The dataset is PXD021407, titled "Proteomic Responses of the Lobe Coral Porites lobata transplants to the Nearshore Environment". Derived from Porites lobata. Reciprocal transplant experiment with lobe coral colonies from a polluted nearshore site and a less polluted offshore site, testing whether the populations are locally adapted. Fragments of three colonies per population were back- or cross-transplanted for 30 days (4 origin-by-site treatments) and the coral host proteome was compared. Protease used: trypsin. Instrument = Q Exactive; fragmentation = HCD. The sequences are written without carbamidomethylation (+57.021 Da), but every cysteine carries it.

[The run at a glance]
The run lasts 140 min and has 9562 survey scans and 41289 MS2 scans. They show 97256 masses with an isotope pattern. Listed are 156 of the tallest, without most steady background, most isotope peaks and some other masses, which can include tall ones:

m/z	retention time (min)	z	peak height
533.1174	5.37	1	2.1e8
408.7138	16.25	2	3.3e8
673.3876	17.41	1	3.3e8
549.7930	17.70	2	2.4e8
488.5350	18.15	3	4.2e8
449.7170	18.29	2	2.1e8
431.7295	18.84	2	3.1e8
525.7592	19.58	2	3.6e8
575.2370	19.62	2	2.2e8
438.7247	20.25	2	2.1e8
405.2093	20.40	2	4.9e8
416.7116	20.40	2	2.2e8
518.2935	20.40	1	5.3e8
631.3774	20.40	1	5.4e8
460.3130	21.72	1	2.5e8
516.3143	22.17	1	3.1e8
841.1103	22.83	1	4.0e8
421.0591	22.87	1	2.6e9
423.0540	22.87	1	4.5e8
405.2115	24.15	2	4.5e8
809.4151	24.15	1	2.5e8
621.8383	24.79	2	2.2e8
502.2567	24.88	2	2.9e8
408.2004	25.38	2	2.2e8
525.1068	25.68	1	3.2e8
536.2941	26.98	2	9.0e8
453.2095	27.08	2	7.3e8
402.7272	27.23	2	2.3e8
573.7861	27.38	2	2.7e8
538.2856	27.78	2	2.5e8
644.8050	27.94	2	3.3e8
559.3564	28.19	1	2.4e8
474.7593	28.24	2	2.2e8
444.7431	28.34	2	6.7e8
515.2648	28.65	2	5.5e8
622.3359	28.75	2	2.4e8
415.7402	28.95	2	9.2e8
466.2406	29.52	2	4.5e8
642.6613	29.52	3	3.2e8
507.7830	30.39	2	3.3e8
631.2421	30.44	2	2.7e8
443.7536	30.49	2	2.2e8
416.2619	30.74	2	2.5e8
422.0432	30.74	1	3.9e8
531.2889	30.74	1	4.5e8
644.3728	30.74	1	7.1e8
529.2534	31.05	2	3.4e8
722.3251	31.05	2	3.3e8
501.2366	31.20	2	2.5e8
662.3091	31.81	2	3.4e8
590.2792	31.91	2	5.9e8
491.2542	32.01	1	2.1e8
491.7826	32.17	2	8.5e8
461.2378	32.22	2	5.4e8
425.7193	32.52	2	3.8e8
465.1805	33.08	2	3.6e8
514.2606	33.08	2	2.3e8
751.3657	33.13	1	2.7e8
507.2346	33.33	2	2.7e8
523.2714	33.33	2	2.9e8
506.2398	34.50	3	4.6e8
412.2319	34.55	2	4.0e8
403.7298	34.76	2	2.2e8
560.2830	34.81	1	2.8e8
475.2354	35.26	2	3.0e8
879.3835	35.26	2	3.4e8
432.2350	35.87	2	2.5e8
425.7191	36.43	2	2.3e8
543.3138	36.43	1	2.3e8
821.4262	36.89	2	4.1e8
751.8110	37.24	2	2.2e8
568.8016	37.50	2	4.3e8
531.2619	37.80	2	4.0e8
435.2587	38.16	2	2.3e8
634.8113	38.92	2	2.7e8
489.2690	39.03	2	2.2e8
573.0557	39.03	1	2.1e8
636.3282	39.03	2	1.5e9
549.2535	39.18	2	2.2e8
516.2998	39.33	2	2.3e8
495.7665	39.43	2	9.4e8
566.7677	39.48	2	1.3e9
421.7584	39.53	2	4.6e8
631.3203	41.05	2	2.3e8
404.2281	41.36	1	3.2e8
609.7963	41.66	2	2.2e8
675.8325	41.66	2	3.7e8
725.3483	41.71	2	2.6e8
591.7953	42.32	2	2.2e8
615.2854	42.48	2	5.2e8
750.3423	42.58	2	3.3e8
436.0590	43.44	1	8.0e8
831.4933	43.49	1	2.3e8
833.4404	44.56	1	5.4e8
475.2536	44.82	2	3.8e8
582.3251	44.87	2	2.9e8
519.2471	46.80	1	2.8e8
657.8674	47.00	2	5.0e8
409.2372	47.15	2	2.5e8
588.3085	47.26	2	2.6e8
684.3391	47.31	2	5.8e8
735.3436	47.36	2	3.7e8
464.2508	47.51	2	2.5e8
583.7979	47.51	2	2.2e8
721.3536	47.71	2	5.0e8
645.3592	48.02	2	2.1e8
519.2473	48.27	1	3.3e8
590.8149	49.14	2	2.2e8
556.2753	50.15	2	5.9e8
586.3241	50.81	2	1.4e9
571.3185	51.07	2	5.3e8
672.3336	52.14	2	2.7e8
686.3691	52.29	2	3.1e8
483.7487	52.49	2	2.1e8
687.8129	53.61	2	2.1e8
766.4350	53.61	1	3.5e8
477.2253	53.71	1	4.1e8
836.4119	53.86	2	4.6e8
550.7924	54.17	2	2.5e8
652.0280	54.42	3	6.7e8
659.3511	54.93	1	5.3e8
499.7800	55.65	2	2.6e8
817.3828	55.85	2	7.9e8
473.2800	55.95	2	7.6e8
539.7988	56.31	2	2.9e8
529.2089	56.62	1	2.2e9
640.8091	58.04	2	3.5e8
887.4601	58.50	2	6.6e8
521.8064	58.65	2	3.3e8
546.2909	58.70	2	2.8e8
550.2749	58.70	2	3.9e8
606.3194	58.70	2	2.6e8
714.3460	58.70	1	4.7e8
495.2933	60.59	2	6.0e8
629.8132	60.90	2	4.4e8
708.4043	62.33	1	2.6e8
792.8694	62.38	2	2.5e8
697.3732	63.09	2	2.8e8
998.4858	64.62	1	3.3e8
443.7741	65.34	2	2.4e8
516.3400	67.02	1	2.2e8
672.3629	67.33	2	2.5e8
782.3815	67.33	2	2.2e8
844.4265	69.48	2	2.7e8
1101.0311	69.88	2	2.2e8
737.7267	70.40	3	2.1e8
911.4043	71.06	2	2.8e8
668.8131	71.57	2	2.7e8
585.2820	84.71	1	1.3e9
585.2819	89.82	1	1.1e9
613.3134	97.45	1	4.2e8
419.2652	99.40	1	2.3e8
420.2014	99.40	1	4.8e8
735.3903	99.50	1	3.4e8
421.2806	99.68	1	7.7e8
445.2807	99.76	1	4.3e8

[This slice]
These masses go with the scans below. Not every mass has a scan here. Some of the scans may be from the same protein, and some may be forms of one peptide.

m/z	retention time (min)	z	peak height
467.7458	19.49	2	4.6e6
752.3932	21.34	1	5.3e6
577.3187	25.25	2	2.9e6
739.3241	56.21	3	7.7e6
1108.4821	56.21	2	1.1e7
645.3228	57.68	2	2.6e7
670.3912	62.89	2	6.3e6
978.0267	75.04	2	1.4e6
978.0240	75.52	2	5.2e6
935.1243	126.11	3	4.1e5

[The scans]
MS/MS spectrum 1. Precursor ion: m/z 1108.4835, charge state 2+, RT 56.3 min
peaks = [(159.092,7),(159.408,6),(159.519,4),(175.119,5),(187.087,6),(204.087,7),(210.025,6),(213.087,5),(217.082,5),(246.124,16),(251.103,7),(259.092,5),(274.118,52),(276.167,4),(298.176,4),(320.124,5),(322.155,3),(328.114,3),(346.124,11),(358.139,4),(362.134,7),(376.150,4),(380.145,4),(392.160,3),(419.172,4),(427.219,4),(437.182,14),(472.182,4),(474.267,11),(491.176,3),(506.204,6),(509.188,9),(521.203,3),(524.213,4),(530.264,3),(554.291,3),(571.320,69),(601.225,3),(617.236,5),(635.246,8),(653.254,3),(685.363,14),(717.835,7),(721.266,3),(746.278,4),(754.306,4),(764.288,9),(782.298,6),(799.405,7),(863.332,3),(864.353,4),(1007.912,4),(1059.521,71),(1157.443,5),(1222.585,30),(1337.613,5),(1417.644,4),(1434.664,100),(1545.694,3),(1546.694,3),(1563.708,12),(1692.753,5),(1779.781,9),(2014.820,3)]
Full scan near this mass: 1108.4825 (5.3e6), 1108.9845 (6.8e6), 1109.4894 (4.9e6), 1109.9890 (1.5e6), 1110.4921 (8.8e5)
Assignment: SWYSEEPDYPYNNPPTTR (confidence 0.99)
Assigned peaks:
* 175.12 = y1
* 276.17 = y2
* 474.27 = y4
* 571.32 = y5
* 685.36 = y6
* 799.41 = y7
* 1059.52 = y9
* 530.26 = y9^2
* 1222.59 = y10
* 1337.61 = y11
* 1434.66 = y12
* 717.84 = y12^2
* 1563.71 = y13
* 1692.75 = y14
* 1779.78 = y15
* 274.12 = b2
* 437.18 = b3
* 524.21 = b4
* 653.25 = b5
* 782.30 = b6
* 1157.44 = b9
* 554.29 = y5-17
* 1417.64 = y12-17
* 1545.69 = y13-18
* 419.17 = b3-18
* 506.20 = b4-18
* 635.25 = b5-18
* 764.29 = b6-18
* 246.12 = a2
* 754.31 = a6
* 213.09 = int PD
* 217.08 = int SE
* 251.10 = int YS
* 259.09 = int EE
* 328.11 = int SEE-18
* 346.12 = int SEE
* 362.13 = int YSE-18
* 376.15 = int PDY
* 380.15 = int YSE
* 509.19 = int YSEE
* 159.09 = imm. W
* 1546.69 = y13-18 13C

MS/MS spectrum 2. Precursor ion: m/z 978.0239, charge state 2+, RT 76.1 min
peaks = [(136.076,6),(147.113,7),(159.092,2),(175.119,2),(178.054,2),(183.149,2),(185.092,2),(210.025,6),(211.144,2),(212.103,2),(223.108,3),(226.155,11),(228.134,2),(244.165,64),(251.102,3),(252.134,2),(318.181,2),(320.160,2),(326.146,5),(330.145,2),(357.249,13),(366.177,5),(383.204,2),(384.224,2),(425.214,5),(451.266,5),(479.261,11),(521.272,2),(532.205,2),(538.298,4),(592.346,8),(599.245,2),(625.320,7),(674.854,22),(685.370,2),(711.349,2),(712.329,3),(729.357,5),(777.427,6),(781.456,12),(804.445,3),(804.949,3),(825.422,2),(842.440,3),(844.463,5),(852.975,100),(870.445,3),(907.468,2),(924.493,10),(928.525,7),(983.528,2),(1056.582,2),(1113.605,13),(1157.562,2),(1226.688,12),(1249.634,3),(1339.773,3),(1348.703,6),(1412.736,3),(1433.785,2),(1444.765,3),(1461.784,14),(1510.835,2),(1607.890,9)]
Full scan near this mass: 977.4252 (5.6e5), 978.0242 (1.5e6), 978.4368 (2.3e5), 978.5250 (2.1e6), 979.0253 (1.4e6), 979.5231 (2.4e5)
Assignment: YSPPGNILGQFPNNVLPK (confidence 0.99)
Assigned peaks:
* 147.11 = y1
* 244.17 = y2
* 357.25 = y3
* 781.46 = y7
* 928.53 = y8
* 1056.58 = y9
* 1113.61 = y10
* 1226.69 = y11
* 1339.77 = y12
* 1510.84 = y14
* 1607.89 = y15
* 804.45 = y15^2
* 852.98 = y16^2
* 251.10 = b2
* 729.36 = b7
* 842.44 = b8
* 226.16 = y2-18
* 844.46 = y16-17^2
* 330.15 = b3-18
* 599.25 = b6-17
* 711.35 = b7-18
* 712.33 = b7-17
* 825.42 = b8-17
* 1157.56 = b11-17
* 223.11 = a2
* 320.16 = a3
* 183.15 = int LP-28
* 185.09 = int SP
* 211.14 = int LP
* 212.10 = int PN
* 228.13 = int NI
* 252.13 = int PPG
* 326.15 = int PNN
* 366.18 = int PPGN
* 425.21 = int PNNV
* 479.26 = int PPGNI
* 538.30 = int PNNVL
* 592.35 = int PPGNIL
* 136.08 = imm. Y
* 804.95 = y15^2 13C

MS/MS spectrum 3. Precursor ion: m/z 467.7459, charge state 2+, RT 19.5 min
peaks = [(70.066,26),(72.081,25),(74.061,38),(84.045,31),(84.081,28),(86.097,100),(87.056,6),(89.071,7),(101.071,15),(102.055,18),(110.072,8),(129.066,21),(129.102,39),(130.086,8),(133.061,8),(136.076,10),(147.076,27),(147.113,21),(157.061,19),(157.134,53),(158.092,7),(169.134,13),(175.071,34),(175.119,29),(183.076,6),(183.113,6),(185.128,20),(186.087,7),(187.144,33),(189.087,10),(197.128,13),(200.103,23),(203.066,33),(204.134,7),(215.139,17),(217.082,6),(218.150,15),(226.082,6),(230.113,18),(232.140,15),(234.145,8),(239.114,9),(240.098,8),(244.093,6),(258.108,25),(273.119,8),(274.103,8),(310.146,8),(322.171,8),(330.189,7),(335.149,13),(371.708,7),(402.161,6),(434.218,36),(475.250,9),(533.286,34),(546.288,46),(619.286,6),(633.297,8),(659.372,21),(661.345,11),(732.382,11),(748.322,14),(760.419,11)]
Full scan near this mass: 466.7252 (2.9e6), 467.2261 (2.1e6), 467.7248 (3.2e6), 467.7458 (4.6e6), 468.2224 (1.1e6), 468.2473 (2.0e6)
Assignment: SSTLAQEAK (confidence 0.99)
Assigned peaks:
* 147.11 = y1
* 218.15 = y2
* 475.25 = y4
* 546.29 = y5
* 659.37 = y6
* 330.19 = y6^2
* 760.42 = y7
* 175.07 = b2
* 129.10 = y1-18
* 130.09 = y1-17
* 371.71 = y7-18^2
* 157.06 = b2-18
* 258.11 = b3-18
* 147.08 = a2
* 74.06 = imm. T
* 84.05 = imm. E-18
* 84.08 = imm. K-17
* 86.10 = imm. L/I
* 101.07 = imm. Q
* 102.06 = imm. E

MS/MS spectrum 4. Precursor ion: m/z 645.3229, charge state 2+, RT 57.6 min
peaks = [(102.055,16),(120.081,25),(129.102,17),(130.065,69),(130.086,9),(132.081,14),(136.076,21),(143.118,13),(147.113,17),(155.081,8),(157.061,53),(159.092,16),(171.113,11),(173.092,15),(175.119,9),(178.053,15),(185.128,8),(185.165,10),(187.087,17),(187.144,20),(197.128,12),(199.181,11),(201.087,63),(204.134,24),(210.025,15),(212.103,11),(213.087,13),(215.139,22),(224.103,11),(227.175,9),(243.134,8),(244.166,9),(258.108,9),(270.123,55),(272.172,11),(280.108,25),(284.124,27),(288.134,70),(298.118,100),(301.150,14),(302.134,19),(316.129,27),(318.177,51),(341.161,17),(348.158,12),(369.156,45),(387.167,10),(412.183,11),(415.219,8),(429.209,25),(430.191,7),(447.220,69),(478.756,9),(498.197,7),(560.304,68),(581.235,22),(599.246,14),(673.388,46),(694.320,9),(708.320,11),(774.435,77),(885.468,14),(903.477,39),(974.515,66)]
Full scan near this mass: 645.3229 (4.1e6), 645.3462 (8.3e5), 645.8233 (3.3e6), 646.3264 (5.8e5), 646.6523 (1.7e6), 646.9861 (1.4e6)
Assignment: EWAETLIENGK (confidence 0.99)
Assigned peaks:
* 147.11 = y1
* 204.13 = y2
* 318.18 = y3
* 447.22 = y4
* 560.30 = y5
* 673.39 = y6
* 774.44 = y7
* 903.48 = y8
* 974.52 = y9
* 316.13 = b2
* 387.17 = b3
* 129.10 = y1-18
* 130.09 = y1-17
* 301.15 = y3-17
* 429.21 = y4-18
* 430.19 = y4-17
* 885.47 = y8-18
* 478.76 = y9-18^2
* 298.12 = b2-18
* 369.16 = b3-18
* 498.20 = b4-18
* 599.25 = b5-18
* 102.06 = a1
* 288.13 = a2
* 173.09 = int AE-28
* 187.14 = int TL-28
* 197.13 = int TL-18
* 199.18 = int LI-28
* 201.09 = int AE
* 215.14 = int TL
* 227.18 = int LI
* 243.13 = int IE
* 284.12 = int AET-18
* 302.13 = int AET
* 415.22 = int AETL
* 159.09 = imm. W

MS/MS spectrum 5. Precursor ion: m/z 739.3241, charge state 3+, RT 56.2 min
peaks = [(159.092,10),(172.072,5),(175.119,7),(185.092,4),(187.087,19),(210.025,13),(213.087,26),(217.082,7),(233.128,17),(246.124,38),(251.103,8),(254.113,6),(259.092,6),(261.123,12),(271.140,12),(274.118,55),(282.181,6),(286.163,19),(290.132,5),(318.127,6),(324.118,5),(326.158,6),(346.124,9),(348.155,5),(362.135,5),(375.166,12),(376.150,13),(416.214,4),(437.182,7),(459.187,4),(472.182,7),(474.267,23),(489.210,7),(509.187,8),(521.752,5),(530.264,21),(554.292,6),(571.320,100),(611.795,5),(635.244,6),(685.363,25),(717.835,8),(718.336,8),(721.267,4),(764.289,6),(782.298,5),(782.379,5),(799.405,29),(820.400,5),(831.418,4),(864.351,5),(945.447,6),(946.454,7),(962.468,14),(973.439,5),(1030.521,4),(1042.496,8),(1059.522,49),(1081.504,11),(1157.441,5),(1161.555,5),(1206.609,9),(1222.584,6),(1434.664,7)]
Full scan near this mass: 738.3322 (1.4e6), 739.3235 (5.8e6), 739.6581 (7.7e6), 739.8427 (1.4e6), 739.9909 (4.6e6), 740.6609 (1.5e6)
Same neutral mass as scan 1, in a different charge state and at about the same time. Recurring here: that scan's y5, y6, y7, y9, y9^2, y10, y12 and y12^2.
Assignment: SWYSEEPDYPYNNPPTTR (confidence 0.99)
Assigned peaks:
* 175.12 = y1
* 474.27 = y4
* 571.32 = y5
* 286.16 = y5^2
* 685.36 = y6
* 799.41 = y7
* 962.47 = y8
* 1059.52 = y9
* 530.26 = y9^2
* 1222.58 = y10
* 611.80 = y10^2
* 1434.66 = y12
* 717.84 = y12^2
* 274.12 = b2
* 437.18 = b3
* 782.30 = b6
* 1157.44 = b9
* 554.29 = y5-17
* 782.38 = y7-17
* 945.45 = y8-17
* 1042.50 = y9-17
* 521.75 = y9-17^2
* 635.24 = b5-18
* 764.29 = b6-18
* 246.12 = a2
* 185.09 = int PD-28
* 213.09 = int PD
* 217.08 = int SE
* 233.13 = int YP-28
* 251.10 = int YS
* 259.09 = int EE
* 261.12 = int YP
* 346.12 = int SEE
* 375.17 = int PYN
* 376.15 = int PDY
* 489.21 = int PYNN
* 509.19 = int YSEE
* 159.09 = imm. W
* 718.34 = y12^2 13C

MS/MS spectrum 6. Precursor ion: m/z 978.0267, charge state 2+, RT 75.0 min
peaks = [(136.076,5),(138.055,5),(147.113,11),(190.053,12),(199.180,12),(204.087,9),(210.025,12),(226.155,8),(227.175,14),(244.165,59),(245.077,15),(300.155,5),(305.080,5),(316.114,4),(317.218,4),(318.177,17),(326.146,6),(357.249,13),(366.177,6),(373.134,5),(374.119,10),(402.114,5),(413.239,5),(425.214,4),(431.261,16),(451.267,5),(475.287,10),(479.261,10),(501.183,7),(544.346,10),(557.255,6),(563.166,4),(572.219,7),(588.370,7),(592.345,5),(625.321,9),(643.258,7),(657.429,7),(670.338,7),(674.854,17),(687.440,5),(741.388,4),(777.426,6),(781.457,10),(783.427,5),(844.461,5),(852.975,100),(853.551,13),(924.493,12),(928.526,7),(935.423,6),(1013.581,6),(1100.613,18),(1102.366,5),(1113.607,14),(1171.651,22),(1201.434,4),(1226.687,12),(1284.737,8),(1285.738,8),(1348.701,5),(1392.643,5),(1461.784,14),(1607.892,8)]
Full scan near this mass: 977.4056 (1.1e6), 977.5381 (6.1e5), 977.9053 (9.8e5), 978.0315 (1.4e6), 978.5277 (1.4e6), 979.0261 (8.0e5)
Same precursor as scan 2. Recurring here: scan 2's y2, y3, y7, y8, y10, y11, y15 and y16^2.
Assignment: YSPPGNILGQFPNNVLPK (confidence 0.99)
Assigned peaks:
* 147.11 = y1
* 244.17 = y2
* 357.25 = y3
* 781.46 = y7
* 928.53 = y8
* 1113.61 = y10
* 1226.69 = y11
* 1607.89 = y15
* 852.98 = y16^2
* 226.16 = y2-18
* 844.46 = y16-17^2
* 326.15 = int PNN
* 366.18 = int PPGN
* 425.21 = int PNNV
* 479.26 = int PPGNI
* 592.35 = int PPGNIL
* 136.08 = imm. Y

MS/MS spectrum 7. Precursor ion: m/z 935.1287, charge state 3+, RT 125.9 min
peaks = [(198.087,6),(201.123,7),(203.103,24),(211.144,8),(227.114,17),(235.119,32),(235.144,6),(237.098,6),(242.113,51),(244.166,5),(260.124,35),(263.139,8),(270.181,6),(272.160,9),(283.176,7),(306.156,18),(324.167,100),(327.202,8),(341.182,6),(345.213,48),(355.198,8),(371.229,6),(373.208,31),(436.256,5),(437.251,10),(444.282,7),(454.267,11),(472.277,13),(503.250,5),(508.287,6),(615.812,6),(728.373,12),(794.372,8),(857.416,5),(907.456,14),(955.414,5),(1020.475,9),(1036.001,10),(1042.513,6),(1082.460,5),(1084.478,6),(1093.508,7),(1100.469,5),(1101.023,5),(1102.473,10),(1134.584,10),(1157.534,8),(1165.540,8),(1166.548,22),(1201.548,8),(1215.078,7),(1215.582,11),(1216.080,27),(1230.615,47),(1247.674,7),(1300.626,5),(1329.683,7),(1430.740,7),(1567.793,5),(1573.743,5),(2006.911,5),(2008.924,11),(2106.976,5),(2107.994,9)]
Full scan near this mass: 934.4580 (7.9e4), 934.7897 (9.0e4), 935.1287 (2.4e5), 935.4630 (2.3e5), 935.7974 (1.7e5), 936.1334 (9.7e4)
Assignment: not identified

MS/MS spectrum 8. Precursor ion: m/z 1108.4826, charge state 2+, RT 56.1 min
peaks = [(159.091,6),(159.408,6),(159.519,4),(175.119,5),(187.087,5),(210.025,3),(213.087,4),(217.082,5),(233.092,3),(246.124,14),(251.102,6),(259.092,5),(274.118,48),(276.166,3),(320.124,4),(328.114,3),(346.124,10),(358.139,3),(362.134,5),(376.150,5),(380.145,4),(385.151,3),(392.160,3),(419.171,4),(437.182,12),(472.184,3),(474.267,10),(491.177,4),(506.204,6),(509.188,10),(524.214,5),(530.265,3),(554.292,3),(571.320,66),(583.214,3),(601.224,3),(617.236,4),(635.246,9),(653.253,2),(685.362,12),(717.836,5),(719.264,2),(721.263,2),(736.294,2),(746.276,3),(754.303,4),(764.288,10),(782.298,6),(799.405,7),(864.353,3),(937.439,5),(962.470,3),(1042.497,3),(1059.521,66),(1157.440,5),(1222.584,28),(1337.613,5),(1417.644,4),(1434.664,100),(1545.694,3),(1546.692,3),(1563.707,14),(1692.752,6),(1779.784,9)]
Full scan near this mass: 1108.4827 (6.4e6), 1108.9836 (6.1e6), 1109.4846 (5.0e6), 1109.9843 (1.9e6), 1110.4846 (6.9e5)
The same neutral mass as scan 5, in a different charge state and at about the same time. The peaks in common include scan 5's y6, y7, y8, y9, y9^2, y10, y12 and y12^2.
Assignment: SWYSEEPDYPYNNPPTTR (confidence 0.99)
Assigned peaks:
* 175.12 = y1
* 276.17 = y2
* 474.27 = y4
* 571.32 = y5
* 685.36 = y6
* 799.41 = y7
* 962.47 = y8
* 1059.52 = y9
* 530.27 = y9^2
* 1222.58 = y10
* 1337.61 = y11
* 1434.66 = y12
* 717.84 = y12^2
* 1563.71 = y13
* 1692.75 = y14
* 1779.78 = y15
* 274.12 = b2
* 437.18 = b3
* 524.21 = b4
* 653.25 = b5
* 782.30 = b6
* 1157.44 = b9
* 554.29 = y5-17
* 1042.50 = y9-17
* 1417.64 = y12-17
* 1545.69 = y13-18
* 1546.69 = y13-17
* 419.17 = b3-18
* 506.20 = b4-18
* 635.25 = b5-18
* 764.29 = b6-18
* 246.12 = a2
* 754.30 = a6
* 213.09 = int PD
* 217.08 = int SE
* 233.09 = int YS-18
* 251.10 = int YS
* 259.09 = int EE
* 328.11 = int SEE-18
* 346.12 = int SEE
* 362.13 = int YSE-18
* 376.15 = int PDY
* 380.15 = int YSE
* 509.19 = int YSEE
* 159.09 = imm. W

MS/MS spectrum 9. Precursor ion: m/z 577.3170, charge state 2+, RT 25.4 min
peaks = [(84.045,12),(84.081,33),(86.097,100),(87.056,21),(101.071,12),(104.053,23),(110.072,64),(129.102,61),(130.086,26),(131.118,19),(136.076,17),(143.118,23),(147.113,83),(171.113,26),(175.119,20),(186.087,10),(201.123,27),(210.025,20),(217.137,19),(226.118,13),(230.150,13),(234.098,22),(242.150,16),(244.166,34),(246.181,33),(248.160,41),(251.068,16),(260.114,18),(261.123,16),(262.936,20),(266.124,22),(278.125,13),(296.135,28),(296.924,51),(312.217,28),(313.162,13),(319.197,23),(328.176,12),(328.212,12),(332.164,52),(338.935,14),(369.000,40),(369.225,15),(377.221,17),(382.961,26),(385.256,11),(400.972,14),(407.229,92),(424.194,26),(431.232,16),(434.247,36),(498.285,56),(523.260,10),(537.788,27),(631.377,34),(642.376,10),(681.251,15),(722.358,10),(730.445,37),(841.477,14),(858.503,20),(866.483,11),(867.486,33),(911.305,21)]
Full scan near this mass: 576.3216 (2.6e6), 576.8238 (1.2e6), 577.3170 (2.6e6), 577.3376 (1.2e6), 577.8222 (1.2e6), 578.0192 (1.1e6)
Assignment: GTHQVGAALATK (confidence 0.90)
Assigned peaks:
* 147.11 = y1
* 248.16 = y2
* 319.20 = y3
* 631.38 = y7
* 730.45 = y8
* 858.50 = y9
* 498.29 = y10^2
* 296.14 = b3
* 424.19 = b4
* 523.26 = b5
* 722.36 = b8
* 129.10 = y1-18
* 130.09 = y1-17
* 230.15 = y2-18
* 841.48 = y9-17
* 278.13 = b3-18
* 84.05 = imm. Q-17
* 84.08 = imm. K-17
* 86.10 = imm. L/I
* 101.07 = imm. Q
* 110.07 = imm. H

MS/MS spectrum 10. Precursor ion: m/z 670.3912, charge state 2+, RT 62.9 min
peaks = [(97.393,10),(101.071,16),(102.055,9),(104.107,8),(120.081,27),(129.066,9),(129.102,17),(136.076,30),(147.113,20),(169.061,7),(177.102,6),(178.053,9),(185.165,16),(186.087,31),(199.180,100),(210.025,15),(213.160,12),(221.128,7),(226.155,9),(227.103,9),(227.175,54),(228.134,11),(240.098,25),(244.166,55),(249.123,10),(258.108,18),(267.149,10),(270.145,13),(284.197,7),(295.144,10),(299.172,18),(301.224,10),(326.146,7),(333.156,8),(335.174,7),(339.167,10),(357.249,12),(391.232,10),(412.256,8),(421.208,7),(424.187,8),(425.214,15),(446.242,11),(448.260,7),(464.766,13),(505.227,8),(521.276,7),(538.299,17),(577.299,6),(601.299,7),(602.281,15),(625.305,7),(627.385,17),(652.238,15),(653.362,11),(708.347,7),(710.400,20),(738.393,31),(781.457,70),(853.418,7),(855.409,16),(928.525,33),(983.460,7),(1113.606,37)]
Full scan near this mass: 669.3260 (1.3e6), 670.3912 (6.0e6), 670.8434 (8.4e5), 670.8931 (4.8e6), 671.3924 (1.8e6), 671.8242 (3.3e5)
Relative to scan 2, this peptide measures about 615.27 Da lighter. Shared peaks include scan 2's y1, y2, y3, y7, y8 and y10. Shifted by that mass: scan 2's b8 to 227.18 (b2 here).
Assignment: ILGQFPNNVLPK (confidence 0.99)
Assigned peaks:
* 147.11 = y1
* 244.17 = y2
* 357.25 = y3
* 781.46 = y7
* 391.23 = y7^2
* 928.53 = y8
* 464.77 = y8^2
* 1113.61 = y10
* 227.18 = b2
* 284.20 = b3
* 412.26 = b4
* 129.10 = y1-18
* 226.16 = y2-18
* 199.18 = a2
* 185.17 = int VL-28
* 186.09 = int GQ
* 213.16 = int VL
* 299.17 = int LGQ
* 326.15 = int PNN
* 333.16 = int GQF
* 425.21 = int PNNV
* 446.24 = int LGQF
* 538.30 = int PNNVL
* 101.07 = imm. Q
* 120.08 = imm. F

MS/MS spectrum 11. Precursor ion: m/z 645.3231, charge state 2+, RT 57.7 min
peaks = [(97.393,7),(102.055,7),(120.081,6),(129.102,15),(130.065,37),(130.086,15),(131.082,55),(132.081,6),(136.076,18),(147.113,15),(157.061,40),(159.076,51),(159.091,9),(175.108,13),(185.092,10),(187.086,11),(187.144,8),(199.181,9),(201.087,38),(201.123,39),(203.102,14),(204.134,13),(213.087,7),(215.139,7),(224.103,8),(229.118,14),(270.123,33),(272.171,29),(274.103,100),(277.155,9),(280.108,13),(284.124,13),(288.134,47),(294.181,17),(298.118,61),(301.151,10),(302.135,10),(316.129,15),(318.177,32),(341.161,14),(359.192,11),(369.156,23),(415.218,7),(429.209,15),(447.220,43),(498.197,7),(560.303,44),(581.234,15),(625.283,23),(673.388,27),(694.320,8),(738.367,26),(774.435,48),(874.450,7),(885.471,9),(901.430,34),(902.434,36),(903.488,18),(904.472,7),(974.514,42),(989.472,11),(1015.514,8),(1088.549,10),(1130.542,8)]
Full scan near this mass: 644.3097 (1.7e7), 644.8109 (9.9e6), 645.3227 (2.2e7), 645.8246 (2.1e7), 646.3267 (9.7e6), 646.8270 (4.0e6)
Same precursor as scan 4 and at about the same time. Recurring here: that scan's y1, y2, y3, y4, y5, y6, y7 and y9.
Assignment: EWAETLIENGK (confidence 0.99)
Assigned peaks:
* 147.11 = y1
* 204.13 = y2
* 318.18 = y3
* 447.22 = y4
* 560.30 = y5
* 673.39 = y6
* 774.44 = y7
* 974.51 = y9
* 316.13 = b2
* 129.10 = y1-18
* 130.09 = y1-17
* 301.15 = y3-17
* 429.21 = y4-18
* 885.47 = y8-18
* 298.12 = b2-18
* 369.16 = b3-18
* 498.20 = b4-18
* 102.06 = a1
* 288.13 = a2
* 284.12 = int AET-18
* 302.14 = int AET
* 415.22 = int AETL
* 159.09 = imm. W
Probable co-eluting peptide: SADIYLSDEFK/2 at m/z 644.31, with b2 159.08, b3 274.10, y2 294.18, y5 625.28, y6 738.37, y7 901.43

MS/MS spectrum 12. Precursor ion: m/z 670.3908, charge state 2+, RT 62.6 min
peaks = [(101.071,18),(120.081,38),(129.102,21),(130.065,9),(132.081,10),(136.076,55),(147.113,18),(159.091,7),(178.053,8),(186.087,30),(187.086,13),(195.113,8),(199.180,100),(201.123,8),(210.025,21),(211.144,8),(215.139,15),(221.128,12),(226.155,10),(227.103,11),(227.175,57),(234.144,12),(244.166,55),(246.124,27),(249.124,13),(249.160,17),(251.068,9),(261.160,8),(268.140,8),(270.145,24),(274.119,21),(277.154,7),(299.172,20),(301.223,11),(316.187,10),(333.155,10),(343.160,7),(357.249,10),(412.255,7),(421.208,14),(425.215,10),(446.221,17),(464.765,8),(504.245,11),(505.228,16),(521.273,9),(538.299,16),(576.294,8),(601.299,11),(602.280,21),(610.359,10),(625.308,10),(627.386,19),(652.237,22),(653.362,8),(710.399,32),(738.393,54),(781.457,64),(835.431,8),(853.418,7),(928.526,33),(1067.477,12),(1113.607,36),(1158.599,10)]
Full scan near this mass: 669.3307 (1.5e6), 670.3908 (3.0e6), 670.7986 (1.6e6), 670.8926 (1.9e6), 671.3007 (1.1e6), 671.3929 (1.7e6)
The same precursor as scan 10 and at about the same time. Shared peaks include that scan's b4, y1, y2, y3, y7, y8, y8^2 and y10.
Assignment: ILGQFPNNVLPK (confidence 0.99)
Assigned peaks:
* 147.11 = y1
* 244.17 = y2
* 357.25 = y3
* 781.46 = y7
* 928.53 = y8
* 464.77 = y8^2
* 1113.61 = y10
* 227.18 = b2
* 412.26 = b4
* 129.10 = y1-18
* 226.16 = y2-18
* 199.18 = a2
* 299.17 = int LGQ
* 333.16 = int GQF
* 425.22 = int PNNV
* 538.30 = int PNNVL
* 101.07 = imm. Q
* 120.08 = imm. F

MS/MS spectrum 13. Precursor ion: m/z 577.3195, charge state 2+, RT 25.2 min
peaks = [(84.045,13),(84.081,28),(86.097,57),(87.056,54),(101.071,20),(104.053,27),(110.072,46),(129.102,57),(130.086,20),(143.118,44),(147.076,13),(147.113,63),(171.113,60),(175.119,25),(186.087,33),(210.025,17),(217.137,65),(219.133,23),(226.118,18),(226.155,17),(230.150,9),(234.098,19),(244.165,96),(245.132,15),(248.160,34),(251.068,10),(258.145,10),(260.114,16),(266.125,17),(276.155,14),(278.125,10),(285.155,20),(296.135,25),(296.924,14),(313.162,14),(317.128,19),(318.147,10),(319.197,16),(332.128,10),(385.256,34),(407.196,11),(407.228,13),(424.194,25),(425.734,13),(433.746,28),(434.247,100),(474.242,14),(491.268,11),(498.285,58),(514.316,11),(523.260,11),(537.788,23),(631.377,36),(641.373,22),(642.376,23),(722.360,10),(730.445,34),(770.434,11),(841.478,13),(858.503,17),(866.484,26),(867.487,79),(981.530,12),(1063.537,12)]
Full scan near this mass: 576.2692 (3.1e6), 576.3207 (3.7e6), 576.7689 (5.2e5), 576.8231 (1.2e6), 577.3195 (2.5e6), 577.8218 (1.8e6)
The same precursor as scan 9 and at about the same time. The peaks in common include scan 9's b8, y1, y2, y3, y7, y8, y9 and y10^2.
Assignment: GTHQVGAALATK (confidence 0.99)
Assigned peaks:
* 147.11 = y1
* 248.16 = y2
* 319.20 = y3
* 631.38 = y7
* 730.45 = y8
* 858.50 = y9
* 498.29 = y10^2
* 296.14 = b3
* 424.19 = b4
* 523.26 = b5
* 722.36 = b8
* 129.10 = y1-18
* 130.09 = y1-17
* 230.15 = y2-18
* 841.48 = y9-17
* 278.13 = b3-18
* 285.16 = int QVG
* 84.05 = imm. Q-17
* 84.08 = imm. K-17
* 86.10 = imm. L/I
* 101.07 = imm. Q
* 110.07 = imm. H

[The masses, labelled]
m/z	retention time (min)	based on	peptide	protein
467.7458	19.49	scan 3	SSTLAQEAK	ShKT domain-containing protein (A0ABN8NTI9)
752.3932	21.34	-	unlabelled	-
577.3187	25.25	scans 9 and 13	GTHQVGAALATK	ShKT domain-containing protein (A0ABN8NTI9)
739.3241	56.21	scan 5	SWYSEEPDYPYNNPPTTR	ShKT domain-containing protein (A0ABN8NTI9)
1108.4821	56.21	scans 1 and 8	SWYSEEPDYPYNNPPTTR	ShKT domain-containing protein (A0ABN8NTI9)
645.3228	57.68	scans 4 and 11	EWAETLIENGK	ShKT domain-containing protein (A0ABN8NTI9)
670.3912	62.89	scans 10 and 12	ILGQFPNNVLPK	ShKT domain-containing protein (A0ABN8NTI9)
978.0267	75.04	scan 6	YSPPGNILGQFPNNVLPK	ShKT domain-containing protein (A0ABN8NTI9)
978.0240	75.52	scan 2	YSPPGNILGQFPNNVLPK	ShKT domain-containing protein (A0ABN8NTI9)
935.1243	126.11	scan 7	unlabelled	-

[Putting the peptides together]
- Scans 1, 2, 3, 4, 5, 6, 8, 9, 10, 11, 12 and 13: 6 peptides of ShKT domain-containing protein (PLOB_00027736, A0ABN8NTI9). These scans cover residues 129-148, 177-194, 213-224 and 239-256 of its 257 residues.